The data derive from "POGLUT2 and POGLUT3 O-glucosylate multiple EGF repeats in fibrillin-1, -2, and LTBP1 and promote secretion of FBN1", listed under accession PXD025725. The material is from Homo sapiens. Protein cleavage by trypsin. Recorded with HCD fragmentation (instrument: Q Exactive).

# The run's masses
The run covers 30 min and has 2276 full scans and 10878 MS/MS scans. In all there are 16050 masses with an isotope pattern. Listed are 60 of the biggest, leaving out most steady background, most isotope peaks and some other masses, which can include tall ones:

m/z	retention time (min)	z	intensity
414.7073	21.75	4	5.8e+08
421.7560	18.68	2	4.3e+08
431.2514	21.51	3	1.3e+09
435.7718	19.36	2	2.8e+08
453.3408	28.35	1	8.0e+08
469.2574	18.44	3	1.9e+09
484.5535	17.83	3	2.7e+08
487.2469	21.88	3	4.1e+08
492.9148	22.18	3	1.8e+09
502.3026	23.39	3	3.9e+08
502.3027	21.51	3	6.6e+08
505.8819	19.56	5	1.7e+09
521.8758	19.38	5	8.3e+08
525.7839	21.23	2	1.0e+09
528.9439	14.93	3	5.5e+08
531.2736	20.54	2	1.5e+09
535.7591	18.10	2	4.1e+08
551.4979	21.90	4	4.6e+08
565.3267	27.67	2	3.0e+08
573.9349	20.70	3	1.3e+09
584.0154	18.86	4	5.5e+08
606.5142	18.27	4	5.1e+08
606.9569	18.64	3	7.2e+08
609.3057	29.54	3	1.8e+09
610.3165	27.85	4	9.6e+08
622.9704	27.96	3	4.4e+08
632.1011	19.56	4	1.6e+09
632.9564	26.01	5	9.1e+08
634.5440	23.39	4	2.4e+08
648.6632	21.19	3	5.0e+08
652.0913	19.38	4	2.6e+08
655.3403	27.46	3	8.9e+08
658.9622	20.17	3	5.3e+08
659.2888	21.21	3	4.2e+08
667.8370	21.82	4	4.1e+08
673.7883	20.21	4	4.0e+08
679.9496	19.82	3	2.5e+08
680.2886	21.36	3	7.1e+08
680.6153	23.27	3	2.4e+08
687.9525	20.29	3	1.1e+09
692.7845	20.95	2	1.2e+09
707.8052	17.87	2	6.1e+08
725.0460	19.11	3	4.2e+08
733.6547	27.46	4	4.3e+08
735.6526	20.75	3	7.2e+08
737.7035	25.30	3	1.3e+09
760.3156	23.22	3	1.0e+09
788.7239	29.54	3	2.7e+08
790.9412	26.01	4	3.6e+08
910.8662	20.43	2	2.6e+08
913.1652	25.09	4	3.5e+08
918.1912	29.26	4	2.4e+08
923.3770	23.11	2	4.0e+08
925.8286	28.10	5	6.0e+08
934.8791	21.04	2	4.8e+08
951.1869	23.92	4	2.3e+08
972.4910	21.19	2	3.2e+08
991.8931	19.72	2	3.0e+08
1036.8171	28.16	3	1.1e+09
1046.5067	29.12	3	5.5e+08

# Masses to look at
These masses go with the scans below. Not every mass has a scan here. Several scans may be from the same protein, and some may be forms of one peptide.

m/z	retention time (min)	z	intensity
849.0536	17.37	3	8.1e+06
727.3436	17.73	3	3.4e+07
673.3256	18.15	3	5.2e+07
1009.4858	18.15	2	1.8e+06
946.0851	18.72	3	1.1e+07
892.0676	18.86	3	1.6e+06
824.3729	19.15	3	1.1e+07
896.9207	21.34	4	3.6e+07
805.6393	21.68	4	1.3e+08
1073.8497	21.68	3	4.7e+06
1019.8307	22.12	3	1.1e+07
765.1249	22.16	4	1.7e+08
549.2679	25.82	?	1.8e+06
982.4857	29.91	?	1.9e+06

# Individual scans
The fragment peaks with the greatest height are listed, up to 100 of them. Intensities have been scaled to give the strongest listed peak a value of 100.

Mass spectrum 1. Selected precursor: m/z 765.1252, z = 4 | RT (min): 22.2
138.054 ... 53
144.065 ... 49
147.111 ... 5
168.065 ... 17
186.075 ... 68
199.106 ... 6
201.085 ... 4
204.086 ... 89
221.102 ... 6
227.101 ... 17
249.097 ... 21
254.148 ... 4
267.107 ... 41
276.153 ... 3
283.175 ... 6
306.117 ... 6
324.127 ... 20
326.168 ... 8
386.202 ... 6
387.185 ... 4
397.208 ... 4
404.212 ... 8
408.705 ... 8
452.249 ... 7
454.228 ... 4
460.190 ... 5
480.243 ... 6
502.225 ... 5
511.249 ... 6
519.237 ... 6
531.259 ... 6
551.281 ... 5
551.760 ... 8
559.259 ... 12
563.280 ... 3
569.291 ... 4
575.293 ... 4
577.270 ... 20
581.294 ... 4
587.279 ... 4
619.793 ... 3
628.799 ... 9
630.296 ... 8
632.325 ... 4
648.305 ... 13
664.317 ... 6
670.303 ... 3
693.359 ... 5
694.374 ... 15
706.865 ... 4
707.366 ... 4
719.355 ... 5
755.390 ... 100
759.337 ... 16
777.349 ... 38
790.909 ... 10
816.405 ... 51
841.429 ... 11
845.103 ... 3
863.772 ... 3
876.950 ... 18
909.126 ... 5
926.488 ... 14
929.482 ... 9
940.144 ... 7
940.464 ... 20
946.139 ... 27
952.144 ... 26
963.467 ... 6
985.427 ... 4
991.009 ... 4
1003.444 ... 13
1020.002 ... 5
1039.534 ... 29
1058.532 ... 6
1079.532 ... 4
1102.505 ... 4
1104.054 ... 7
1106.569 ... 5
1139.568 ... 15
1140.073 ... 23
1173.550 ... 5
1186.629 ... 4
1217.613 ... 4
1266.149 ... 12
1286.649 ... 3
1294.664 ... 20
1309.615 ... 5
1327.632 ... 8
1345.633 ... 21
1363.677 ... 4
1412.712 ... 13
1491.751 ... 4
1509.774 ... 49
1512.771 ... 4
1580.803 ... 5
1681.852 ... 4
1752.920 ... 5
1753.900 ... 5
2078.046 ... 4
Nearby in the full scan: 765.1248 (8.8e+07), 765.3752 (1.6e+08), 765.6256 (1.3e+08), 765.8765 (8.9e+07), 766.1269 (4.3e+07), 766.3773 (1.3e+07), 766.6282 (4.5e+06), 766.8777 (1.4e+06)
Ranking: {"EHGPGVAEPEVATAPPEKEIPSLDQEK with O-linked sugar of composition HexNAc1 (+203.079 Da) (unlocalised)": 0.90}
Interpreted peaks:
* 138.054 = ox HexNAc fragment
* 144.065 = ox HexNAc fragment
* 147.111 = y1
* 168.065 = ox HexNAc-2H2O
* 186.075 = ox HexNAc-H2O
* 199.106 = int(EP-CO)
* 201.085 = int(AE)
* 204.086 = ox HexNAc
* 227.101 = int(EP)
* 249.097 = b2-H2O
* 254.148 = int(PGV)
* 267.107 = b2
* 276.153 = y2
* 306.117 = b3-H2O
* 324.127 = b3
* 326.168 = int(PEV)
* 386.202 = y3-H2O
* 387.185 = y3-NH3
* 397.208 = int(VAEP)
* 404.212 = y3
* 408.705 = y7++
* 452.249 = int(PPEK)
* 454.228 = int(PGVAE)
* 460.190 = b5-H2O
* 502.225 = b10++
* 519.237 = y4
* 551.281 = int(PGVAEP)
* 551.760 = b11++
* 559.259 = b6-H2O
* 569.291 = int(PEVATA)
* 577.270 = b6
* 581.294 = int(PPEKE)
* 587.279 = b12++
* 628.799 = b13-H2O++
* 630.296 = b7-H2O
* 632.325 = y5
* 648.305 = b7
* 664.317 = b14-H2O++
* 670.303 = int(PSLDQE)
* 693.359 = y19+++
* 694.374 = int(PPEKEI)
* 706.865 = y12++
* 707.366 = y12++ 13C
* 719.355 = y6
* 755.390 = y13++
* 759.337 = b8-H2O
* 777.349 = b8
* 790.909 = y14++
* 816.405 = y7
* 841.429 = y15++
* 876.950 = y16++
* 909.126 = y26+++
* 926.488 = y17++
* 929.482 = y8
* 952.144 = Y0+++
* 963.467 = b19++
* 985.427 = b10-H2O
* 991.009 = y18++
* 1003.444 = b10
* 1020.002 = b20++
* 1039.534 = y19++
* 1058.532 = y9
* 1102.505 = b11
* 1104.054 = y20++
* 1139.568 = y21++
* 1140.073 = y21++ 13C
* 1173.550 = b12
* 1186.629 = y10
* 1217.613 = y23++
* 1266.149 = y24++
* 1294.664 = y25++
* 1327.632 = b14-H2O
* 1345.633 = b14
* 1412.712 = y12
* 1491.751 = y13-H2O
* 1509.774 = y13
* 1580.803 = y14
* 1681.852 = y15
* 1752.920 = y16
* 2078.046 = y19

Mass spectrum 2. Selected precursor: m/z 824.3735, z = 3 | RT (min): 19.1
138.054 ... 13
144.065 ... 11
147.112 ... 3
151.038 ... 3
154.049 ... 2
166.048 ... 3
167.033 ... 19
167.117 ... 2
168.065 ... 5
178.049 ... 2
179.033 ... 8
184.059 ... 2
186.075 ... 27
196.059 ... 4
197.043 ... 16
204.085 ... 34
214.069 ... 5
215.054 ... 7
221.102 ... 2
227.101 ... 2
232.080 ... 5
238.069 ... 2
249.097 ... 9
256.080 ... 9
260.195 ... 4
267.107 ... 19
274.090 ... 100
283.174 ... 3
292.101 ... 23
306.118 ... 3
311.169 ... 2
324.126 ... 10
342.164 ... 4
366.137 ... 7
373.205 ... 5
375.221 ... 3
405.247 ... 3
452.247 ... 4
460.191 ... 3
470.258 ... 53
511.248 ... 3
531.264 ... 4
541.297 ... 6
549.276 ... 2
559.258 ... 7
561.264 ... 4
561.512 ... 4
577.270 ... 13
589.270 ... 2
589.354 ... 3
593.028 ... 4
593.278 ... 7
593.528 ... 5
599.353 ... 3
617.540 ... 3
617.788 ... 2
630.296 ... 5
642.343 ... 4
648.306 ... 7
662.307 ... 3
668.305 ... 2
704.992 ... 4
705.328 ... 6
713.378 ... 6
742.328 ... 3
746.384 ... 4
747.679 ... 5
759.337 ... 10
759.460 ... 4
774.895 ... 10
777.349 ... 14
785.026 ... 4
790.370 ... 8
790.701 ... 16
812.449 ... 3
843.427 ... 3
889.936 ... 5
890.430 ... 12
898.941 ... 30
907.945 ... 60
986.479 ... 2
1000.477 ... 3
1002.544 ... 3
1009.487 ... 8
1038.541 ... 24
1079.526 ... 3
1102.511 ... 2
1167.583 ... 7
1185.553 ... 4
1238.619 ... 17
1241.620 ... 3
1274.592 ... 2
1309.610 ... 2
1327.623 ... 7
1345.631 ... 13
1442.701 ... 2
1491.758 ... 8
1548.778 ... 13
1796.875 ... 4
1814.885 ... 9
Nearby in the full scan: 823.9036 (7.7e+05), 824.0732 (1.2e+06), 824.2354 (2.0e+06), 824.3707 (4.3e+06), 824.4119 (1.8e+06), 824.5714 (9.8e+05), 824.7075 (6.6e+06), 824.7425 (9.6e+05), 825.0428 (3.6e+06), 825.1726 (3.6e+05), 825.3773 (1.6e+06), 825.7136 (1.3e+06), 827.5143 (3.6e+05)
Ranking: {"EHGPGVAEPEVAT[+656.2276]APPEK": 0.90}
Interpreted peaks:
* 138.054 = ox HexNAc fragment
* 144.065 = ox HexNAc fragment
* 147.112 = y1
* 168.065 = ox HexNAc-2H2O
* 186.075 = ox HexNAc-H2O
* 204.085 = ox HexNAc
* 227.101 = int(EP)
* 249.097 = b2-H2O
* 267.107 = b2
* 274.090 = ox NeuAc-H2O
* 292.101 = ox NeuAc
* 306.118 = b3-H2O
* 311.169 = int(GPGV)
* 324.126 = b3
* 366.137 = ox HexHexNAc
* 373.205 = y3
* 452.247 = y4-H2O
* 460.191 = b5-H2O
* 470.258 = y4
* 541.297 = y5
* 549.276 = a6
* 559.258 = b6-H2O
* 577.270 = b6
* 630.296 = b7-H2O
* 642.343 = y6
* 648.306 = b7
* 713.378 = y7
* 746.384 = y15++
* 759.337 = b8-H2O
* 774.895 = y16++
* 777.349 = b8
* 812.449 = y8
* 843.427 = y17++
* 907.945 = Y0++
* 1009.487 = Y1++
* 1038.541 = y10
* 1102.511 = b11
* 1167.583 = y11
* 1238.619 = y12
* 1274.592 = b13
* 1327.623 = b14-H2O
* 1345.631 = b14
* 1491.758 = y15
* 1548.778 = y16
* 1814.885 = Y0

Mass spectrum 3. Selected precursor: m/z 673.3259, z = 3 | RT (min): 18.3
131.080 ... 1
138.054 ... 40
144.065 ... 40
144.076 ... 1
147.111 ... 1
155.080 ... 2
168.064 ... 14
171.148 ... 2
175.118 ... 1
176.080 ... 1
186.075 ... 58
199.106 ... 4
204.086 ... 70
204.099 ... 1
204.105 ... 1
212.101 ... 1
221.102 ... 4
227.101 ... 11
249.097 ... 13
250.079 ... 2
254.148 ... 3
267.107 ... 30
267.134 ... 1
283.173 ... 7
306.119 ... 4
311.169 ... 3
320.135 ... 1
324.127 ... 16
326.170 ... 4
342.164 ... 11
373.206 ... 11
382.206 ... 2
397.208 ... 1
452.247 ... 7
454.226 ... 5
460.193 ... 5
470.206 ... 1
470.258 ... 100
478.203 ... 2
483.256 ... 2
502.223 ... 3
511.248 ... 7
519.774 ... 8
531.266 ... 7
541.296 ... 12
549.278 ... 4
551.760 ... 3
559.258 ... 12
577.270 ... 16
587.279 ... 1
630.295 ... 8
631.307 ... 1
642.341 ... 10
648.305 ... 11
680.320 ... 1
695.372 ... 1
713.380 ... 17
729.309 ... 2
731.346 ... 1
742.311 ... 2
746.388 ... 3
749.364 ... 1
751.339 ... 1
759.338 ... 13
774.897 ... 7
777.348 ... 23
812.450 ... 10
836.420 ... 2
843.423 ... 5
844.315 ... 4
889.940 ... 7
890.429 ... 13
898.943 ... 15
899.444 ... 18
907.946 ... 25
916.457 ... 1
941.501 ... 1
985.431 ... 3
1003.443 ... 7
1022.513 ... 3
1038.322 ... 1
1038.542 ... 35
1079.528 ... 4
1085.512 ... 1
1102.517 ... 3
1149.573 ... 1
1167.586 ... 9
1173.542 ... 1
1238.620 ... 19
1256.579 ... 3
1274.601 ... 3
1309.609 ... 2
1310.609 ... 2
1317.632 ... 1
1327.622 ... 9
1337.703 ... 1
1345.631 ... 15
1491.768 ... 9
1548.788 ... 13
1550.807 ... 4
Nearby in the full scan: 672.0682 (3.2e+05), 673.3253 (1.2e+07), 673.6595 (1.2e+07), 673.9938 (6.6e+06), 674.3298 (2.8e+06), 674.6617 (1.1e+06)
Ranking: {"EHGPGVAEPEVAT[+203.0794]APPEK": 0.90}
Interpreted peaks:
* 138.054 = ox HexNAc fragment
* 144.065 = ox HexNAc fragment
* 147.111 = y1
* 155.080 = int(GP)
* 168.064 = ox HexNAc-2H2O
* 186.075 = ox HexNAc-H2O
* 199.106 = int(EP-CO)
* 204.086 = ox HexNAc
* 212.101 = int(GPG)
* 227.101 = int(EP)
* 249.097 = b2-H2O
* 254.148 = int(PGV)
* 267.107 = b2
* 306.119 = b3-H2O
* 311.169 = int(GPGV)
* 324.127 = b3
* 326.170 = int(PEV)
* 373.206 = y3
* 397.208 = int(VAEP)
* 452.247 = y4-H2O
* 454.226 = int(PGVAE)
* 460.193 = b5-H2O
* 470.258 = y4
* 478.203 = b5
* 502.223 = b10++
* 519.774 = y10++
* 541.296 = y5
* 549.278 = a6
* 551.760 = b11++
* 559.258 = b6-H2O
* 577.270 = b6
* 587.279 = b12++
* 630.295 = b7-H2O
* 642.341 = y6
* 648.305 = b7
* 695.372 = y7-H2O
* 713.380 = y7
* 746.388 = y15++
* 759.338 = b8-H2O
* 774.897 = y16++
* 777.348 = b8
* 812.450 = y8
* 843.423 = y17++
* 907.946 = Y0++
* 941.501 = y9
* 985.431 = b10-H2O
* 1003.443 = b10
* 1038.542 = y10
* 1102.517 = b11
* 1149.573 = y11-H2O
* 1167.586 = y11
* 1173.542 = b12
* 1238.620 = y12
* 1256.579 = b13-H2O
* 1274.601 = b13
* 1317.632 = a14
* 1327.622 = b14-H2O
* 1337.703 = y13
* 1345.631 = b14
* 1491.768 = y15
* 1548.788 = y16

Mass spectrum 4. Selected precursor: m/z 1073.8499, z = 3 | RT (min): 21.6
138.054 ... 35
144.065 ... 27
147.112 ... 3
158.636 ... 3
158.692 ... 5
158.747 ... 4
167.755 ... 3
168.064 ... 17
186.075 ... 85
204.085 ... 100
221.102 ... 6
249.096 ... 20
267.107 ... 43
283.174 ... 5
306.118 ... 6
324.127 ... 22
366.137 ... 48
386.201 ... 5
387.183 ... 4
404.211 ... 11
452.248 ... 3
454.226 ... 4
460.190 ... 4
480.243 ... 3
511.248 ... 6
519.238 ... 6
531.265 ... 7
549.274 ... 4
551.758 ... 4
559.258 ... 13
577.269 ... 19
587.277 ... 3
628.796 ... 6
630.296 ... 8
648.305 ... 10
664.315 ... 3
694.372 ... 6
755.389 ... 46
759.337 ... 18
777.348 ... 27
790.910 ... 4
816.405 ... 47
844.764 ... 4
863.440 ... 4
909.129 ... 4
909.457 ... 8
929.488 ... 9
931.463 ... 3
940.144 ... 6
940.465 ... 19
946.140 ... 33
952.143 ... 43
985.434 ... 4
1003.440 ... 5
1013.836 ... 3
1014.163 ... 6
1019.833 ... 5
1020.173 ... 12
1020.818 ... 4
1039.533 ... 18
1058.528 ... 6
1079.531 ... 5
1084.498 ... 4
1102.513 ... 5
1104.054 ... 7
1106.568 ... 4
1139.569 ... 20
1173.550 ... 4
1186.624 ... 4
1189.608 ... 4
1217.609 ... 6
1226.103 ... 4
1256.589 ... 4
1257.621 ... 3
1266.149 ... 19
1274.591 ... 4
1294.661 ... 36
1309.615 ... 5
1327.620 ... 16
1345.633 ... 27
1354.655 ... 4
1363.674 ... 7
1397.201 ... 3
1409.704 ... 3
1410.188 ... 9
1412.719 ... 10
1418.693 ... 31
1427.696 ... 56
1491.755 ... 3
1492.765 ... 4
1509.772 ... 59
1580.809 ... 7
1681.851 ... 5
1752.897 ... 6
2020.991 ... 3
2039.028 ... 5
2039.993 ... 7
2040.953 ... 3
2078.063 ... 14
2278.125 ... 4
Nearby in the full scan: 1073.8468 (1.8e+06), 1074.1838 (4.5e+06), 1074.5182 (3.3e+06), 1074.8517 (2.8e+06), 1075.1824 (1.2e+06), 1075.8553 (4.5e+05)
Ranking: {"EHGPGVAEPEVATAPPEKEIPSLDQEK plus O-linked sugar of composition HexNAc1Hex1 (+365.132 Da), site not determined": 0.90}
Interpreted peaks:
* 138.054 = ox HexNAc fragment
* 144.065 = ox HexNAc fragment
* 147.112 = y1
* 168.064 = ox HexNAc-2H2O
* 186.075 = ox HexNAc-H2O
* 204.085 = ox HexNAc
* 249.096 = b2-H2O
* 267.107 = b2
* 306.118 = b3-H2O
* 324.127 = b3
* 366.137 = ox HexHexNAc
* 386.201 = y3-H2O
* 387.183 = y3-NH3
* 404.211 = y3
* 452.248 = int(PPEK)
* 454.226 = int(PGVAE)
* 460.190 = b5-H2O
* 519.238 = y4
* 549.274 = a6
* 551.758 = b11++
* 559.258 = b6-H2O
* 577.269 = b6
* 587.277 = b12++
* 628.796 = b13-H2O++
* 630.296 = b7-H2O
* 648.305 = b7
* 664.315 = b14-H2O++
* 694.372 = int(PPEKEI)
* 755.389 = y13++
* 759.337 = b8-H2O
* 777.348 = b8
* 790.910 = y14++
* 816.405 = y7
* 863.440 = y25+++
* 909.129 = y26+++
* 909.457 = y26+++ 13C
* 929.488 = y8
* 952.143 = Y0+++
* 985.434 = b10-H2O
* 1003.440 = b10
* 1019.833 = Y1+++
* 1020.173 = Y1+++ 13C
* 1039.533 = y19++
* 1058.528 = y9
* 1084.498 = b11-H2O
* 1102.513 = b11
* 1104.054 = y20++
* 1139.569 = y21++
* 1173.550 = b12
* 1186.624 = y10
* 1217.609 = y23++
* 1226.103 = b24++
* 1256.589 = b13-H2O
* 1257.621 = y24-NH3++
* 1266.149 = y24++
* 1274.591 = b13
* 1294.661 = y25++
* 1327.620 = b14-H2O
* 1345.633 = b14
* 1354.655 = b26++
* 1412.719 = y12
* 1427.696 = Y0++
* 1491.755 = y13-H2O
* 1492.765 = y13-H2O 13C
* 1509.772 = y13
* 1580.809 = y14
* 1681.851 = y15
* 1752.897 = y16
* 2020.991 = b20-H2O
* 2078.063 = y19
* 2278.125 = y21

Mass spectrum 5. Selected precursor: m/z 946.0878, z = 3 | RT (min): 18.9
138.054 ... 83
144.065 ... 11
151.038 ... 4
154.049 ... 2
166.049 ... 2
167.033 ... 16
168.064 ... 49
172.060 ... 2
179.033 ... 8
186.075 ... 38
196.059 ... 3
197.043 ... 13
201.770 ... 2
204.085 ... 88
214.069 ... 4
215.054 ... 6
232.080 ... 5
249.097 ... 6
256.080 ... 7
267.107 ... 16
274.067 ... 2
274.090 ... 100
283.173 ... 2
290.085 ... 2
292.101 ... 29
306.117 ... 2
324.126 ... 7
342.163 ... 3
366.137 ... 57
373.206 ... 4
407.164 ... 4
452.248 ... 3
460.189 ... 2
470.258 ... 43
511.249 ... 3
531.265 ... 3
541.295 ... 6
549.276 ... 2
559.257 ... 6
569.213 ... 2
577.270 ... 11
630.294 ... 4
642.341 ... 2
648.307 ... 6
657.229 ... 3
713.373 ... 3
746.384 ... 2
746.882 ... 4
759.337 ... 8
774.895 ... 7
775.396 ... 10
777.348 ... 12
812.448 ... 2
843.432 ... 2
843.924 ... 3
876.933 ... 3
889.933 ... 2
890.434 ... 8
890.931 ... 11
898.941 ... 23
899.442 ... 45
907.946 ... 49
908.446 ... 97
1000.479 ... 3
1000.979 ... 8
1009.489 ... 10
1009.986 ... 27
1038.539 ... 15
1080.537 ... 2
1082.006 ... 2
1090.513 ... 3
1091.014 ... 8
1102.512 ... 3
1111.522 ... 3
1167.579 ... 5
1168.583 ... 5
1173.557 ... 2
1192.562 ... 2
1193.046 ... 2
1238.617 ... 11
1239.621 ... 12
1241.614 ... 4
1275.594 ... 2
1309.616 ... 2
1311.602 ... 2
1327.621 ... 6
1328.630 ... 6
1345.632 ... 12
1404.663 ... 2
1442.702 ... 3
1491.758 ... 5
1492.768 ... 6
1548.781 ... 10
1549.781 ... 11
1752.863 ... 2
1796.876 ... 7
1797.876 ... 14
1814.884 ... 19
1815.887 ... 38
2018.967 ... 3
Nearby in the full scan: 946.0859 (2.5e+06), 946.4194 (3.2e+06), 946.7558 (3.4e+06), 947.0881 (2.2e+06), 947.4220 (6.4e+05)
Ranking: {"EHGPGVAEPEVAT[+1021.3598]APPEK": 0.90}
Interpreted peaks:
* 138.054 = ox HexNAc fragment
* 144.065 = ox HexNAc fragment
* 168.064 = ox HexNAc-2H2O
* 186.075 = ox HexNAc-H2O
* 204.085 = ox HexNAc
* 249.097 = b2-H2O
* 267.107 = b2
* 274.090 = ox NeuAc-H2O
* 292.101 = ox NeuAc
* 306.117 = b3-H2O
* 324.126 = b3
* 366.137 = ox HexHexNAc
* 373.206 = y3
* 452.248 = y4-H2O
* 460.189 = b5-H2O
* 470.258 = y4
* 541.295 = y5
* 549.276 = a6
* 559.257 = b6-H2O
* 577.270 = b6
* 630.294 = b7-H2O
* 642.341 = y6
* 648.307 = b7
* 657.229 = ox HexHexNAcNeuAc
* 713.373 = y7
* 746.384 = y15++
* 746.882 = y15++ 13C
* 759.337 = b8-H2O
* 774.895 = y16++
* 775.396 = y16++ 13C
* 777.348 = b8
* 812.448 = y8
* 907.946 = Y0++
* 908.446 = Y0++ 13C
* 1009.489 = Y1++
* 1038.539 = y10
* 1102.512 = b11
* 1167.579 = y11
* 1168.583 = y11 13C
* 1173.557 = b12
* 1238.617 = y12
* 1239.621 = y12 13C
* 1327.621 = b14-H2O
* 1328.630 = b14-H2O 13C
* 1345.632 = b14
* 1491.758 = y15
* 1492.768 = y15 13C
* 1548.781 = y16
* 1549.781 = y16 13C
* 1814.884 = Y0
* 1815.887 = Y0 13C

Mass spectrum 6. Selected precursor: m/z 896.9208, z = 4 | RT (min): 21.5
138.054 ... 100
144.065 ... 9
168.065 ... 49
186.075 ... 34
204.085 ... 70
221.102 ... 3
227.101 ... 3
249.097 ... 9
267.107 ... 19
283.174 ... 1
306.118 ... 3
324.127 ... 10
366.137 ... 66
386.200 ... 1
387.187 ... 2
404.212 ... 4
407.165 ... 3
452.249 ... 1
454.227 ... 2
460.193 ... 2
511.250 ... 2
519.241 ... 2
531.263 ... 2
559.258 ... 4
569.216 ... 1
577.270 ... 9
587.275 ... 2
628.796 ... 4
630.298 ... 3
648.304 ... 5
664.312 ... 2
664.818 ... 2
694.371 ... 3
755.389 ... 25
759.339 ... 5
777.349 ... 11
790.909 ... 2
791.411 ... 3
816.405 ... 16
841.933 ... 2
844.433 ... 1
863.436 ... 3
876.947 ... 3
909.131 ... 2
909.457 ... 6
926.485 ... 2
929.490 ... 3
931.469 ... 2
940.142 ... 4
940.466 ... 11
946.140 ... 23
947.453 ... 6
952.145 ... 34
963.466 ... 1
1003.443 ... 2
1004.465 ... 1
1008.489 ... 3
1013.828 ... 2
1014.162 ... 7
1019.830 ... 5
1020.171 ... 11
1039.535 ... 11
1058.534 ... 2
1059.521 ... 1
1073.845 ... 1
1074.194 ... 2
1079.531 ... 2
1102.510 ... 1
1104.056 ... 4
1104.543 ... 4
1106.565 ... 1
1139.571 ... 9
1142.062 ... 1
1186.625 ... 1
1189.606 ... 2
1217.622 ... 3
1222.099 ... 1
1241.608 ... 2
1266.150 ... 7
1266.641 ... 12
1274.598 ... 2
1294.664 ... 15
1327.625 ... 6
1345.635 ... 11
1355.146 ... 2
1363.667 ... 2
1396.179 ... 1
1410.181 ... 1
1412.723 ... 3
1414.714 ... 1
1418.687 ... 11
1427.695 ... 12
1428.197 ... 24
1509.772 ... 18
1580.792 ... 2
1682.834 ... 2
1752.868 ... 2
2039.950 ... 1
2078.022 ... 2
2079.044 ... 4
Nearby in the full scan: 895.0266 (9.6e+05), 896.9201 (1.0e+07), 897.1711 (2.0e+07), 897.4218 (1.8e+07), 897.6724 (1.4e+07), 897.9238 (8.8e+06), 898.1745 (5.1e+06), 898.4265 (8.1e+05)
Ranking: {"EHGPGVAEPEVATAPPEKEIPSLDQEK with O-linked sugar of composition HexNAc2Hex2 (+730.264 Da) (unlocalised)": 0.90}
Interpreted peaks:
* 138.054 = ox HexNAc fragment
* 144.065 = ox HexNAc fragment
* 168.065 = ox HexNAc-2H2O
* 186.075 = ox HexNAc-H2O
* 204.085 = ox HexNAc
* 227.101 = int(EP)
* 249.097 = b2-H2O
* 267.107 = b2
* 306.118 = b3-H2O
* 324.127 = b3
* 366.137 = ox HexHexNAc
* 386.200 = y3-H2O
* 387.187 = y3-NH3
* 404.212 = y3
* 452.249 = int(PPEK)
* 454.227 = int(PGVAE)
* 460.193 = b5-H2O
* 519.241 = y4
* 559.258 = b6-H2O
* 577.270 = b6
* 587.275 = b12++
* 628.796 = b13-H2O++
* 630.298 = b7-H2O
* 648.304 = b7
* 664.312 = b14-H2O++
* 664.818 = b14-H2O++ 13C
* 694.371 = int(PPEKEI)
* 755.389 = y13++
* 759.339 = b8-H2O
* 777.349 = b8
* 790.909 = y14++
* 791.411 = y14++ 13C
* 816.405 = y7
* 844.433 = y24+++
* 863.436 = y25+++
* 876.947 = y16++
* 909.131 = y26+++
* 926.485 = y17++
* 929.490 = y8
* 952.145 = Y0+++
* 963.466 = b19++
* 1003.443 = b10
* 1019.830 = Y1+++
* 1020.171 = Y1+++ 13C
* 1039.535 = y19++
* 1058.534 = y9
* 1059.521 = b21-H2O++
* 1102.510 = b11
* 1104.056 = y20++
* 1139.571 = y21++
* 1186.625 = y10
* 1217.622 = y23++
* 1266.150 = y24++
* 1266.641 = y24++ 13C
* 1274.598 = b13
* 1294.664 = y25++
* 1327.625 = b14-H2O
* 1345.635 = b14
* 1412.723 = y12
* 1427.695 = Y0++
* 1428.197 = Y0++ 13C
* 1509.772 = y13
* 1580.792 = y14

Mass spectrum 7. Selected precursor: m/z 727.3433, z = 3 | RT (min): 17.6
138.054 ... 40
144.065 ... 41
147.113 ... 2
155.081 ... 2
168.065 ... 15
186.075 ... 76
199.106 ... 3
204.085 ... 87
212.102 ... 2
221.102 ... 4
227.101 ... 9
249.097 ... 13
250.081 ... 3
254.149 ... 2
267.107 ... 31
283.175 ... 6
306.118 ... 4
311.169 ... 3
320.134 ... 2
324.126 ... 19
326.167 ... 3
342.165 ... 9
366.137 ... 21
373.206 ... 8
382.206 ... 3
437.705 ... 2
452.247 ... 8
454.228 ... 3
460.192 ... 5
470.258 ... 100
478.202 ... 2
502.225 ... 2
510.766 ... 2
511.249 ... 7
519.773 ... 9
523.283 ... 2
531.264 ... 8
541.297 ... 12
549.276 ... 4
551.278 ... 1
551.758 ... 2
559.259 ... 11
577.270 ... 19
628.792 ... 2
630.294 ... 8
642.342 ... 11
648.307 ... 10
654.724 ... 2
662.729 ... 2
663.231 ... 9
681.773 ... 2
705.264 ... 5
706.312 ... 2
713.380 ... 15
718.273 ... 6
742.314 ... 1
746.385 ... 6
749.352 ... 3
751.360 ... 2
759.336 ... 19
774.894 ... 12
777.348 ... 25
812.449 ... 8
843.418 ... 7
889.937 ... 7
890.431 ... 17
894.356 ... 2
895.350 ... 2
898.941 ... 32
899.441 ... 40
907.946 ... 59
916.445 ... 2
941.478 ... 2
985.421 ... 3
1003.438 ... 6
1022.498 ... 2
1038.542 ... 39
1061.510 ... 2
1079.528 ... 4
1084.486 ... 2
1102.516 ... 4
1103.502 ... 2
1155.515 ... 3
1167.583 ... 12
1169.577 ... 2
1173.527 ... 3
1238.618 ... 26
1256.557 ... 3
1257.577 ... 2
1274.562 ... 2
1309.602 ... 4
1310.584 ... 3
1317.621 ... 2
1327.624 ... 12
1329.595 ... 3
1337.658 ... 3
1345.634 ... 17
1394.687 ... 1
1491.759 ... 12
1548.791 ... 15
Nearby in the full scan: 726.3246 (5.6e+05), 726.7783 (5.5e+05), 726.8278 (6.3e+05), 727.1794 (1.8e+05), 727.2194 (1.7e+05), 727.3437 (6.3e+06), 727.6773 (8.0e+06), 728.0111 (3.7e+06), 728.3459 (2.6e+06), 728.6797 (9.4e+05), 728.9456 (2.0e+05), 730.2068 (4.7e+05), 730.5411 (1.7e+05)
Ranking: {"EHGPGVAEPEVAT[+365.1322]APPEK": 0.90}
Interpreted peaks:
* 138.054 = ox HexNAc fragment
* 144.065 = ox HexNAc fragment
* 147.113 = y1
* 155.081 = int(GP)
* 168.065 = ox HexNAc-2H2O
* 186.075 = ox HexNAc-H2O
* 199.106 = int(EP-CO)
* 204.085 = ox HexNAc
* 212.102 = int(GPG)
* 227.101 = int(EP)
* 249.097 = b2-H2O
* 254.149 = int(PGV)
* 267.107 = b2
* 306.118 = b3-H2O
* 311.169 = int(GPGV)
* 324.126 = b3
* 326.167 = int(PEV)
* 366.137 = ox HexHexNAc
* 373.206 = y3
* 437.705 = b9++
* 452.247 = y4-H2O
* 454.228 = int(PGVAE)
* 460.192 = b5-H2O
* 470.258 = y4
* 478.202 = b5
* 502.225 = b10++
* 510.766 = y10-H2O++
* 519.773 = y10++
* 523.283 = y5-H2O
* 541.297 = y5
* 549.276 = a6
* 551.278 = int(PGVAEP)
* 551.758 = b11++
* 559.259 = b6-H2O
* 577.270 = b6
* 628.792 = b13-H2O++
* 630.294 = b7-H2O
* 642.342 = y6
* 648.307 = b7
* 713.380 = y7
* 746.385 = y15++
* 749.352 = a8
* 759.336 = b8-H2O
* 774.894 = y16++
* 777.348 = b8
* 812.449 = y8
* 843.418 = y17++
* 907.946 = Y0++
* 1003.438 = b10
* 1038.542 = y10
* 1102.516 = b11
* 1167.583 = y11
* 1238.618 = y12
* 1327.624 = b14-H2O
* 1345.634 = b14
* 1491.759 = y15
* 1548.791 = y16

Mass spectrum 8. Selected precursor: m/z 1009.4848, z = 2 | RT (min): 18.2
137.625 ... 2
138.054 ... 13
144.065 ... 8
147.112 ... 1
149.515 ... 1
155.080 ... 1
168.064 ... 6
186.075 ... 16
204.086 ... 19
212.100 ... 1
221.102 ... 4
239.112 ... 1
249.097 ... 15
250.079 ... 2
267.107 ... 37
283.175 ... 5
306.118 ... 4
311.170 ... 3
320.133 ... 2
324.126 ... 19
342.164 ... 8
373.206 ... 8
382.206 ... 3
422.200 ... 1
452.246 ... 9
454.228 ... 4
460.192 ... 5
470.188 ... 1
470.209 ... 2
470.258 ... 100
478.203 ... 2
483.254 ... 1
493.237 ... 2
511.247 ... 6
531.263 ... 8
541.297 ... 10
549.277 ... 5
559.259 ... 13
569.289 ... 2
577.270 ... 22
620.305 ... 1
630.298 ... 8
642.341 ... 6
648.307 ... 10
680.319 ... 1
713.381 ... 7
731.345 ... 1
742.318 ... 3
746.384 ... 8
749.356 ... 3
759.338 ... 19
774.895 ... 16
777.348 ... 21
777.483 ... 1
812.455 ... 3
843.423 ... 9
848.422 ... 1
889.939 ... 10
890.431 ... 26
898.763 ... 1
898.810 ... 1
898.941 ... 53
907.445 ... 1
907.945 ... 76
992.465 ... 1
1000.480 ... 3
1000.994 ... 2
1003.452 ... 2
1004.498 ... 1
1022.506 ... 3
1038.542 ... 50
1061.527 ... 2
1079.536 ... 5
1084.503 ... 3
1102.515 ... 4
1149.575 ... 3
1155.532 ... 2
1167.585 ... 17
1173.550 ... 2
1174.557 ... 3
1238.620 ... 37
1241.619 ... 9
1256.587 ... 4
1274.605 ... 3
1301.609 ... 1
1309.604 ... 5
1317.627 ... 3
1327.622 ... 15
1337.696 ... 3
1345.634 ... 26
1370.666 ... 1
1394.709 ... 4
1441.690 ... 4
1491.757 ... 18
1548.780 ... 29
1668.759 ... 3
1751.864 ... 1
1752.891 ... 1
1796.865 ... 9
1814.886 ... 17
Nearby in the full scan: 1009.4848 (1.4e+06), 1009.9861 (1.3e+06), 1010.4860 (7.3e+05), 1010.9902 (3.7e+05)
Ranking: {"EHGPGVAEPEVAT[+203.0794]APPEK": 0.90}
Interpreted peaks:
* 138.054 = ox HexNAc fragment
* 144.065 = ox HexNAc fragment
* 147.112 = y1
* 155.080 = int(GP)
* 168.064 = ox HexNAc-2H2O
* 186.075 = ox HexNAc-H2O
* 204.086 = ox HexNAc
* 212.100 = int(GPG)
* 239.112 = a2
* 249.097 = b2-H2O
* 267.107 = b2
* 306.118 = b3-H2O
* 311.170 = int(GPGV)
* 324.126 = b3
* 373.206 = y3
* 452.246 = y4-H2O
* 454.228 = int(PGVAE)
* 460.192 = b5-H2O
* 470.258 = y4
* 478.203 = b5
* 541.297 = y5
* 549.277 = a6
* 559.259 = b6-H2O
* 569.289 = int(PEVATA)
* 577.270 = b6
* 630.298 = b7-H2O
* 642.341 = y6
* 648.307 = b7
* 713.381 = y7
* 746.384 = y15++
* 749.356 = a8
* 759.338 = b8-H2O
* 774.895 = y16++
* 777.348 = b8
* 812.455 = y8
* 843.423 = y17++
* 907.945 = Y0++
* 1003.452 = b10
* 1038.542 = y10
* 1084.503 = b11-H2O
* 1102.515 = b11
* 1149.575 = y11-H2O
* 1155.532 = b12-H2O
* 1167.585 = y11
* 1173.550 = b12
* 1238.620 = y12
* 1256.587 = b13-H2O
* 1274.605 = b13
* 1327.622 = b14-H2O
* 1337.696 = y13
* 1345.634 = b14
* 1394.709 = y14
* 1491.757 = y15
* 1548.780 = y16
* 1668.759 = b17
* 1814.886 = Y0

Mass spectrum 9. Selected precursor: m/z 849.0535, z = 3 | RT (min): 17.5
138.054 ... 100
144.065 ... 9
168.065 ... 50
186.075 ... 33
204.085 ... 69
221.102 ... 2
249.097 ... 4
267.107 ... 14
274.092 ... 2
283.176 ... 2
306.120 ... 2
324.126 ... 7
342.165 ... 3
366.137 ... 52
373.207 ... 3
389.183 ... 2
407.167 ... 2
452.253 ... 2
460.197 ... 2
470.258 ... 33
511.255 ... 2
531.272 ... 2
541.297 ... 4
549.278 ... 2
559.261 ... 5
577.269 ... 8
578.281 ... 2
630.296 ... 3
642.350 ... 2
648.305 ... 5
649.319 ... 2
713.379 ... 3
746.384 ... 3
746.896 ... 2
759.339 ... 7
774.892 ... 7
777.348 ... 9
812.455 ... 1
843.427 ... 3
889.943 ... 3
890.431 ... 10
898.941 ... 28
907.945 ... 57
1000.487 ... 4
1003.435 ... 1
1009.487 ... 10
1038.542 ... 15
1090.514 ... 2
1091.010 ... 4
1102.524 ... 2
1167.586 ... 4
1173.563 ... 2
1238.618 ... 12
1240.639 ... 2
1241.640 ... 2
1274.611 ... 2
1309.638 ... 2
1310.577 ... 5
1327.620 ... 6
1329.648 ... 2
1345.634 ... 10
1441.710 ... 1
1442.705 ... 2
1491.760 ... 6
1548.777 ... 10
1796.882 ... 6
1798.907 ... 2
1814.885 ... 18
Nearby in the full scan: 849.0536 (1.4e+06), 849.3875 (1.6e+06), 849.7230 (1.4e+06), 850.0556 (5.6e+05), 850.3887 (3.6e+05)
Ranking: {"EHGPGVAEPEVAT[+730.2644]APPEK": 0.90}
Interpreted peaks:
* 138.054 = ox HexNAc fragment
* 144.065 = ox HexNAc fragment
* 168.065 = ox HexNAc-2H2O
* 186.075 = ox HexNAc-H2O
* 204.085 = ox HexNAc
* 249.097 = b2-H2O
* 267.107 = b2
* 306.120 = b3-H2O
* 324.126 = b3
* 366.137 = ox HexHexNAc
* 373.207 = y3
* 389.183 = b8++
* 452.253 = y4-H2O
* 460.197 = b5-H2O
* 470.258 = y4
* 511.255 = y10-NH3++
* 541.297 = y5
* 549.278 = a6
* 559.261 = b6-H2O
* 577.269 = b6
* 578.281 = b12-H2O++
* 630.296 = b7-H2O
* 642.350 = y6
* 648.305 = b7
* 713.379 = y7
* 746.384 = y15++
* 759.339 = b8-H2O
* 774.892 = y16++
* 777.348 = b8
* 812.455 = y8
* 843.427 = y17++
* 907.945 = Y0++
* 1003.435 = b10
* 1009.487 = Y1++
* 1038.542 = y10
* 1102.524 = b11
* 1167.586 = y11
* 1173.563 = b12
* 1238.618 = y12
* 1274.611 = b13
* 1327.620 = b14-H2O
* 1345.634 = b14
* 1442.705 = b15
* 1491.760 = y15
* 1548.777 = y16
* 1814.885 = Y0

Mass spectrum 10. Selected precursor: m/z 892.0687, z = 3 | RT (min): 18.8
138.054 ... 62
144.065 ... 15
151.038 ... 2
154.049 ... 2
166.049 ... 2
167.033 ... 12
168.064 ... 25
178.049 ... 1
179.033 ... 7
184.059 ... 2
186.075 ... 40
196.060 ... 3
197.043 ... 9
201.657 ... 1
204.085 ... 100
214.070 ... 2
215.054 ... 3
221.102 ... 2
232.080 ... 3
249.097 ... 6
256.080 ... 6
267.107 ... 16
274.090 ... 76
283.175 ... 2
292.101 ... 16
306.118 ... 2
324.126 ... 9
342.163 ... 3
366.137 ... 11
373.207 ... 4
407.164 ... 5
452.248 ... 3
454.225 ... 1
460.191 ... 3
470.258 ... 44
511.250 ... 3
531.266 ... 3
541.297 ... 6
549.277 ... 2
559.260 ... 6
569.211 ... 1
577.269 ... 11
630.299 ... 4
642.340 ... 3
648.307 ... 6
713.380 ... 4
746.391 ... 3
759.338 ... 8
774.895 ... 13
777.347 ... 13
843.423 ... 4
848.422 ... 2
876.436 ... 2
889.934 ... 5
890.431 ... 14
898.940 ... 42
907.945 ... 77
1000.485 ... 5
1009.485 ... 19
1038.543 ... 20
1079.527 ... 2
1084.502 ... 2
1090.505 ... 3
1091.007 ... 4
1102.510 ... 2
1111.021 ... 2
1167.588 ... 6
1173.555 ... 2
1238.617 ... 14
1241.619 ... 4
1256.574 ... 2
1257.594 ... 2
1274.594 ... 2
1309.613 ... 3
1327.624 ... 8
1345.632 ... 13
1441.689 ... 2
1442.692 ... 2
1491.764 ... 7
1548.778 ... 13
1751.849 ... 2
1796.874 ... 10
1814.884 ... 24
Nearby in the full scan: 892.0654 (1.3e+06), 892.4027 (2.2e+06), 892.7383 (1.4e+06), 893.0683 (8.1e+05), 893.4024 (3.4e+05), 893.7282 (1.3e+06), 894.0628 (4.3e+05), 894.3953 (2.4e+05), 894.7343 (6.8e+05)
Ranking: {"EHGPGVAEPEVAT[+859.3070]APPEK": 0.90}
Interpreted peaks:
* 138.054 = ox HexNAc fragment
* 144.065 = ox HexNAc fragment
* 168.064 = ox HexNAc-2H2O
* 186.075 = ox HexNAc-H2O
* 204.085 = ox HexNAc
* 249.097 = b2-H2O
* 267.107 = b2
* 274.090 = ox NeuAc-H2O
* 292.101 = ox NeuAc
* 306.118 = b3-H2O
* 324.126 = b3
* 366.137 = ox HexHexNAc
* 373.207 = y3
* 452.248 = y4-H2O
* 454.225 = int(PGVAE)
* 460.191 = b5-H2O
* 470.258 = y4
* 541.297 = y5
* 549.277 = a6
* 559.260 = b6-H2O
* 577.269 = b6
* 630.299 = b7-H2O
* 642.340 = y6
* 648.307 = b7
* 713.380 = y7
* 746.391 = y15++
* 759.338 = b8-H2O
* 774.895 = y16++
* 777.347 = b8
* 843.423 = y17++
* 907.945 = Y0++
* 1009.485 = Y1++
* 1038.543 = y10
* 1084.502 = b11-H2O
* 1102.510 = b11
* 1167.588 = y11
* 1173.555 = b12
* 1238.617 = y12
* 1256.574 = b13-H2O
* 1274.594 = b13
* 1327.624 = b14-H2O
* 1345.632 = b14
* 1442.692 = b15
* 1491.764 = y15
* 1548.778 = y16
* 1814.884 = Y0

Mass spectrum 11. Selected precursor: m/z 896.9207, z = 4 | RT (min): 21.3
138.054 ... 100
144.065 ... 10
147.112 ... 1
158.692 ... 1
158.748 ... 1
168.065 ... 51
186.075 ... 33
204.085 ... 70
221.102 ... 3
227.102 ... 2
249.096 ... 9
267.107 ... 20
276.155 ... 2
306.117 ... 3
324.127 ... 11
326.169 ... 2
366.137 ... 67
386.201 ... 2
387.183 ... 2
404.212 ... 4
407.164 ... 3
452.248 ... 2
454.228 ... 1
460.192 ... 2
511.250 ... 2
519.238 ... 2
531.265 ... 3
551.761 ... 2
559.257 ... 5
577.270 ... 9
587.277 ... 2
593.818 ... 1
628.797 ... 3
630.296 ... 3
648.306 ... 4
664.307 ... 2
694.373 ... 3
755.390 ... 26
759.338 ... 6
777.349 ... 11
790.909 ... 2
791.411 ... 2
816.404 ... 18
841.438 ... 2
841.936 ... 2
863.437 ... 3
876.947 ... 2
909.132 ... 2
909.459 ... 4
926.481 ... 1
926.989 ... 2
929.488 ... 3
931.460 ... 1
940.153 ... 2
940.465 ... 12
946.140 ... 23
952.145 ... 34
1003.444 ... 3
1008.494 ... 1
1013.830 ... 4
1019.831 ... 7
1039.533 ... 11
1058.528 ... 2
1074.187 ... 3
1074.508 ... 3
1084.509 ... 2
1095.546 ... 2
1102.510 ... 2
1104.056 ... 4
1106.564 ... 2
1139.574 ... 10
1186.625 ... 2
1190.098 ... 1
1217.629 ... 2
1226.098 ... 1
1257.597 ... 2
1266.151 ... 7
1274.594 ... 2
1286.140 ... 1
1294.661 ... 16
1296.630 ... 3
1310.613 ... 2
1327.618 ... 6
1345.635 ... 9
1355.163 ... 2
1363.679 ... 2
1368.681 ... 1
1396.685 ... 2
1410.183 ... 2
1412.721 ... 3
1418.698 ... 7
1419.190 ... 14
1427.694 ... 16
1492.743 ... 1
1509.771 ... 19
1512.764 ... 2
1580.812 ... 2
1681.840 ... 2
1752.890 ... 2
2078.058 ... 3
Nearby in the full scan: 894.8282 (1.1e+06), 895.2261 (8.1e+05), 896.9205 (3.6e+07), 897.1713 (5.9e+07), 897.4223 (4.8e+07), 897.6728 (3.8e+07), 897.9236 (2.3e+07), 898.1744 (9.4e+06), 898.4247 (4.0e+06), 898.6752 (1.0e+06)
Ranking: {"EHGPGVAEPEVATAPPEKEIPSLDQEK, carrying O-linked sugar of composition HexNAc2Hex2 (+730.264 Da) at an undetermined site": 0.90}
Interpreted peaks:
* 138.054 = ox HexNAc fragment
* 144.065 = ox HexNAc fragment
* 147.112 = y1
* 168.065 = ox HexNAc-2H2O
* 186.075 = ox HexNAc-H2O
* 204.085 = ox HexNAc
* 227.102 = int(EP)
* 249.096 = b2-H2O
* 267.107 = b2
* 276.155 = y2
* 306.117 = b3-H2O
* 324.127 = b3
* 326.169 = int(PEV)
* 366.137 = ox HexHexNAc
* 386.201 = y3-H2O
* 387.183 = y3-NH3
* 404.212 = y3
* 452.248 = int(PPEK)
* 454.228 = int(PGVAE)
* 460.192 = b5-H2O
* 519.238 = y4
* 551.761 = b11++
* 559.257 = b6-H2O
* 577.270 = b6
* 587.277 = b12++
* 593.818 = y10++
* 628.797 = b13-H2O++
* 630.296 = b7-H2O
* 648.306 = b7
* 664.307 = b14-H2O++
* 694.373 = int(PPEKEI)
* 755.390 = y13++
* 759.338 = b8-H2O
* 777.349 = b8
* 790.909 = y14++
* 791.411 = y14++ 13C
* 816.404 = y7
* 841.438 = y15++
* 841.936 = y15++ 13C
* 863.437 = y25+++
* 876.947 = y16++
* 909.132 = y26+++
* 909.459 = y26+++ 13C
* 926.481 = y17++
* 926.989 = y17++ 13C
* 929.488 = y8
* 952.145 = Y0+++
* 1003.444 = b10
* 1019.831 = Y1+++
* 1039.533 = y19++
* 1058.528 = y9
* 1084.509 = b11-H2O
* 1095.546 = y20-NH3++
* 1102.510 = b11
* 1104.056 = y20++
* 1139.574 = y21++
* 1186.625 = y10
* 1226.098 = b24++
* 1266.151 = y24++
* 1274.594 = b13
* 1286.140 = y25-NH3++
* 1294.661 = y25++
* 1327.618 = b14-H2O
* 1345.635 = b14
* 1412.721 = y12
* 1427.694 = Y0++
* 1492.743 = y13-NH3
* 1509.771 = y13
* 1580.812 = y14
* 1681.840 = y15
* 1752.890 = y16
* 2078.058 = y19

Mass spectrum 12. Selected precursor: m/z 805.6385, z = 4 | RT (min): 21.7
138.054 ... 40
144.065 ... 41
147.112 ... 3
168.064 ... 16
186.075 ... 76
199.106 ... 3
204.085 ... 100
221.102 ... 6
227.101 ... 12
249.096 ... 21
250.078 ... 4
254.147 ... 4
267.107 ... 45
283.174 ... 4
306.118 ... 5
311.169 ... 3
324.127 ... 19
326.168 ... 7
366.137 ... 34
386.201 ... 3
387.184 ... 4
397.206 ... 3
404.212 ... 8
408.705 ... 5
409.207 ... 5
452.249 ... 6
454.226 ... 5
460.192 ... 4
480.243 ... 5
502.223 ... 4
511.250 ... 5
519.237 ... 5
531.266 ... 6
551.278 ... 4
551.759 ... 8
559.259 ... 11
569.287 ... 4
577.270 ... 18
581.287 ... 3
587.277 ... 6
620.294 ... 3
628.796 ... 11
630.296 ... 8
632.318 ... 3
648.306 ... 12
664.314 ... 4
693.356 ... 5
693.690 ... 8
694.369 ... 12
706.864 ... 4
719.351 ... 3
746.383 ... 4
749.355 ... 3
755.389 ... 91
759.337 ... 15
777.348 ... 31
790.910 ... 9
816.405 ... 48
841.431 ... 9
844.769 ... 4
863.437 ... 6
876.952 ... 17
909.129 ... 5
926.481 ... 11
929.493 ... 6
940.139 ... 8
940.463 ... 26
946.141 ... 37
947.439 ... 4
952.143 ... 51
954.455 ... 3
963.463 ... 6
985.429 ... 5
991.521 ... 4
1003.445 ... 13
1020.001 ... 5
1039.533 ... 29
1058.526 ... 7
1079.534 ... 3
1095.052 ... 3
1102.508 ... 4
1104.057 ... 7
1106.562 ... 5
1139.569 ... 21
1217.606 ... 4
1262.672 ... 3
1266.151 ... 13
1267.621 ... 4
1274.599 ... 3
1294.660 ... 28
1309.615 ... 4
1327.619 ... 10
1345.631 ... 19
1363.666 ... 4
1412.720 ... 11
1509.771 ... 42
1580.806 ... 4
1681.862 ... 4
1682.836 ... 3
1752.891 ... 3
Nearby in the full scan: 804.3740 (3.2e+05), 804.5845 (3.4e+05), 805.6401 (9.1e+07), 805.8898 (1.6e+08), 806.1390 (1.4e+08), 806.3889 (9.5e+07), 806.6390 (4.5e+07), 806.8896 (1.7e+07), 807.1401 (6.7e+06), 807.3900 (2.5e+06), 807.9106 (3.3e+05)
Ranking: {"EHGPGVAEPEVATAPPEKEIPSLDQEK and O-linked sugar of composition HexNAc1Hex1 (+365.132 Da), position not fixed by the fragments": 0.90}
Interpreted peaks:
* 138.054 = ox HexNAc fragment
* 144.065 = ox HexNAc fragment
* 147.112 = y1
* 168.064 = ox HexNAc-2H2O
* 186.075 = ox HexNAc-H2O
* 199.106 = int(EP-CO)
* 204.085 = ox HexNAc
* 227.101 = int(EP)
* 249.096 = b2-H2O
* 254.147 = int(PGV)
* 267.107 = b2
* 306.118 = b3-H2O
* 311.169 = int(GPGV)
* 324.127 = b3
* 326.168 = int(PEV)
* 366.137 = ox HexHexNAc
* 386.201 = y3-H2O
* 387.184 = y3-NH3
* 397.206 = int(VAEP)
* 404.212 = y3
* 408.705 = y7++
* 409.207 = y7++ 13C
* 452.249 = int(PPEK)
* 454.226 = int(PGVAE)
* 460.192 = b5-H2O
* 502.223 = b10++
* 519.237 = y4
* 551.278 = int(PGVAEP)
* 551.759 = b11++
* 559.259 = b6-H2O
* 569.287 = int(PEVATA)
* 577.270 = b6
* 581.287 = int(PPEKE)
* 587.277 = b12++
* 628.796 = b13-H2O++
* 630.296 = b7-H2O
* 632.318 = y5
* 648.306 = b7
* 664.314 = b14-H2O++
* 693.356 = y19+++
* 693.690 = y19+++ 13C
* 694.369 = int(PPEKEI)
* 706.864 = y12++
* 719.351 = y6
* 746.383 = y13-H2O++
* 749.355 = a8
* 755.389 = y13++
* 759.337 = b8-H2O
* 777.348 = b8
* 790.910 = y14++
* 816.405 = y7
* 841.431 = y15++
* 863.437 = y25+++
* 876.952 = y16++
* 909.129 = y26+++
* 926.481 = y17++
* 929.493 = y8
* 952.143 = Y0+++
* 954.455 = b19-H2O++
* 963.463 = b19++
* 985.429 = b10-H2O
* 1003.445 = b10
* 1020.001 = b20++
* 1039.533 = y19++
* 1058.526 = y9
* 1095.052 = y20-H2O++
* 1102.508 = b11
* 1104.057 = y20++
* 1139.569 = y21++
* 1217.606 = y23++
* 1266.151 = y24++
* 1274.599 = b13
* 1294.660 = y25++
* 1327.619 = b14-H2O
* 1345.631 = b14
* 1412.720 = y12
* 1509.771 = y13
* 1580.806 = y14
* 1681.862 = y15
* 1752.891 = y16

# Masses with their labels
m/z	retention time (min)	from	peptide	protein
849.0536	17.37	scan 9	EHGPGVAEPEVAT[+730.2644]APPEK	LTBP1
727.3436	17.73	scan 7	EHGPGVAEPEVAT[+365.1322]APPEK	LTBP1
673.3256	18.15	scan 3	EHGPGVAEPEVAT[+203.0794]APPEK	LTBP1
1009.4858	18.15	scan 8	EHGPGVAEPEVAT[+203.0794]APPEK	LTBP1
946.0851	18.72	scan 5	EHGPGVAEPEVAT[+1021.3598]APPEK	LTBP1
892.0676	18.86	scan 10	EHGPGVAEPEVAT[+859.3070]APPEK	LTBP1
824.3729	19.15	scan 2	EHGPGVAEPEVAT[+656.2276]APPEK	LTBP1
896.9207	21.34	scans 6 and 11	EHGPGVAEPEVATAPPEKEIPSLDQEK with O-linked sugar of composition HexNAc2Hex2 (+730.264 Da); the site is not settled	LTBP1
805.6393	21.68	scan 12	EHGPGVAEPEVATAPPEKEIPSLDQEK with O-linked sugar of composition HexNAc1Hex1 (+365.132 Da) (unlocalised)	LTBP1
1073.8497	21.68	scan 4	EHGPGVAEPEVATAPPEKEIPSLDQEK, carrying O-linked sugar of composition HexNAc1Hex1 (+365.132 Da) at an undetermined site	LTBP1
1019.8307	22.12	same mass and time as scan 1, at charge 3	EHGPGVAEPEVATAPPEKEIPSLDQEK with O-linked sugar of composition HexNAc1 (+203.079 Da); the site is not settled	LTBP1
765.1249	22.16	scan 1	EHGPGVAEPEVATAPPEKEIPSLDQEK and O-linked sugar of composition HexNAc1 (+203.079 Da), position not fixed by the fragments	LTBP1
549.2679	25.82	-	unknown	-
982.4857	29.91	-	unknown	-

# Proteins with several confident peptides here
- Scans 1, 2, 3, 4, 5, 6, 7, 8, 9, 10, 11 and 12: 2 peptides of Latent-transforming growth factor beta-binding protein 1 (LTBP1, Q14766). These scans cover residues 789-815 of its 1721 residues.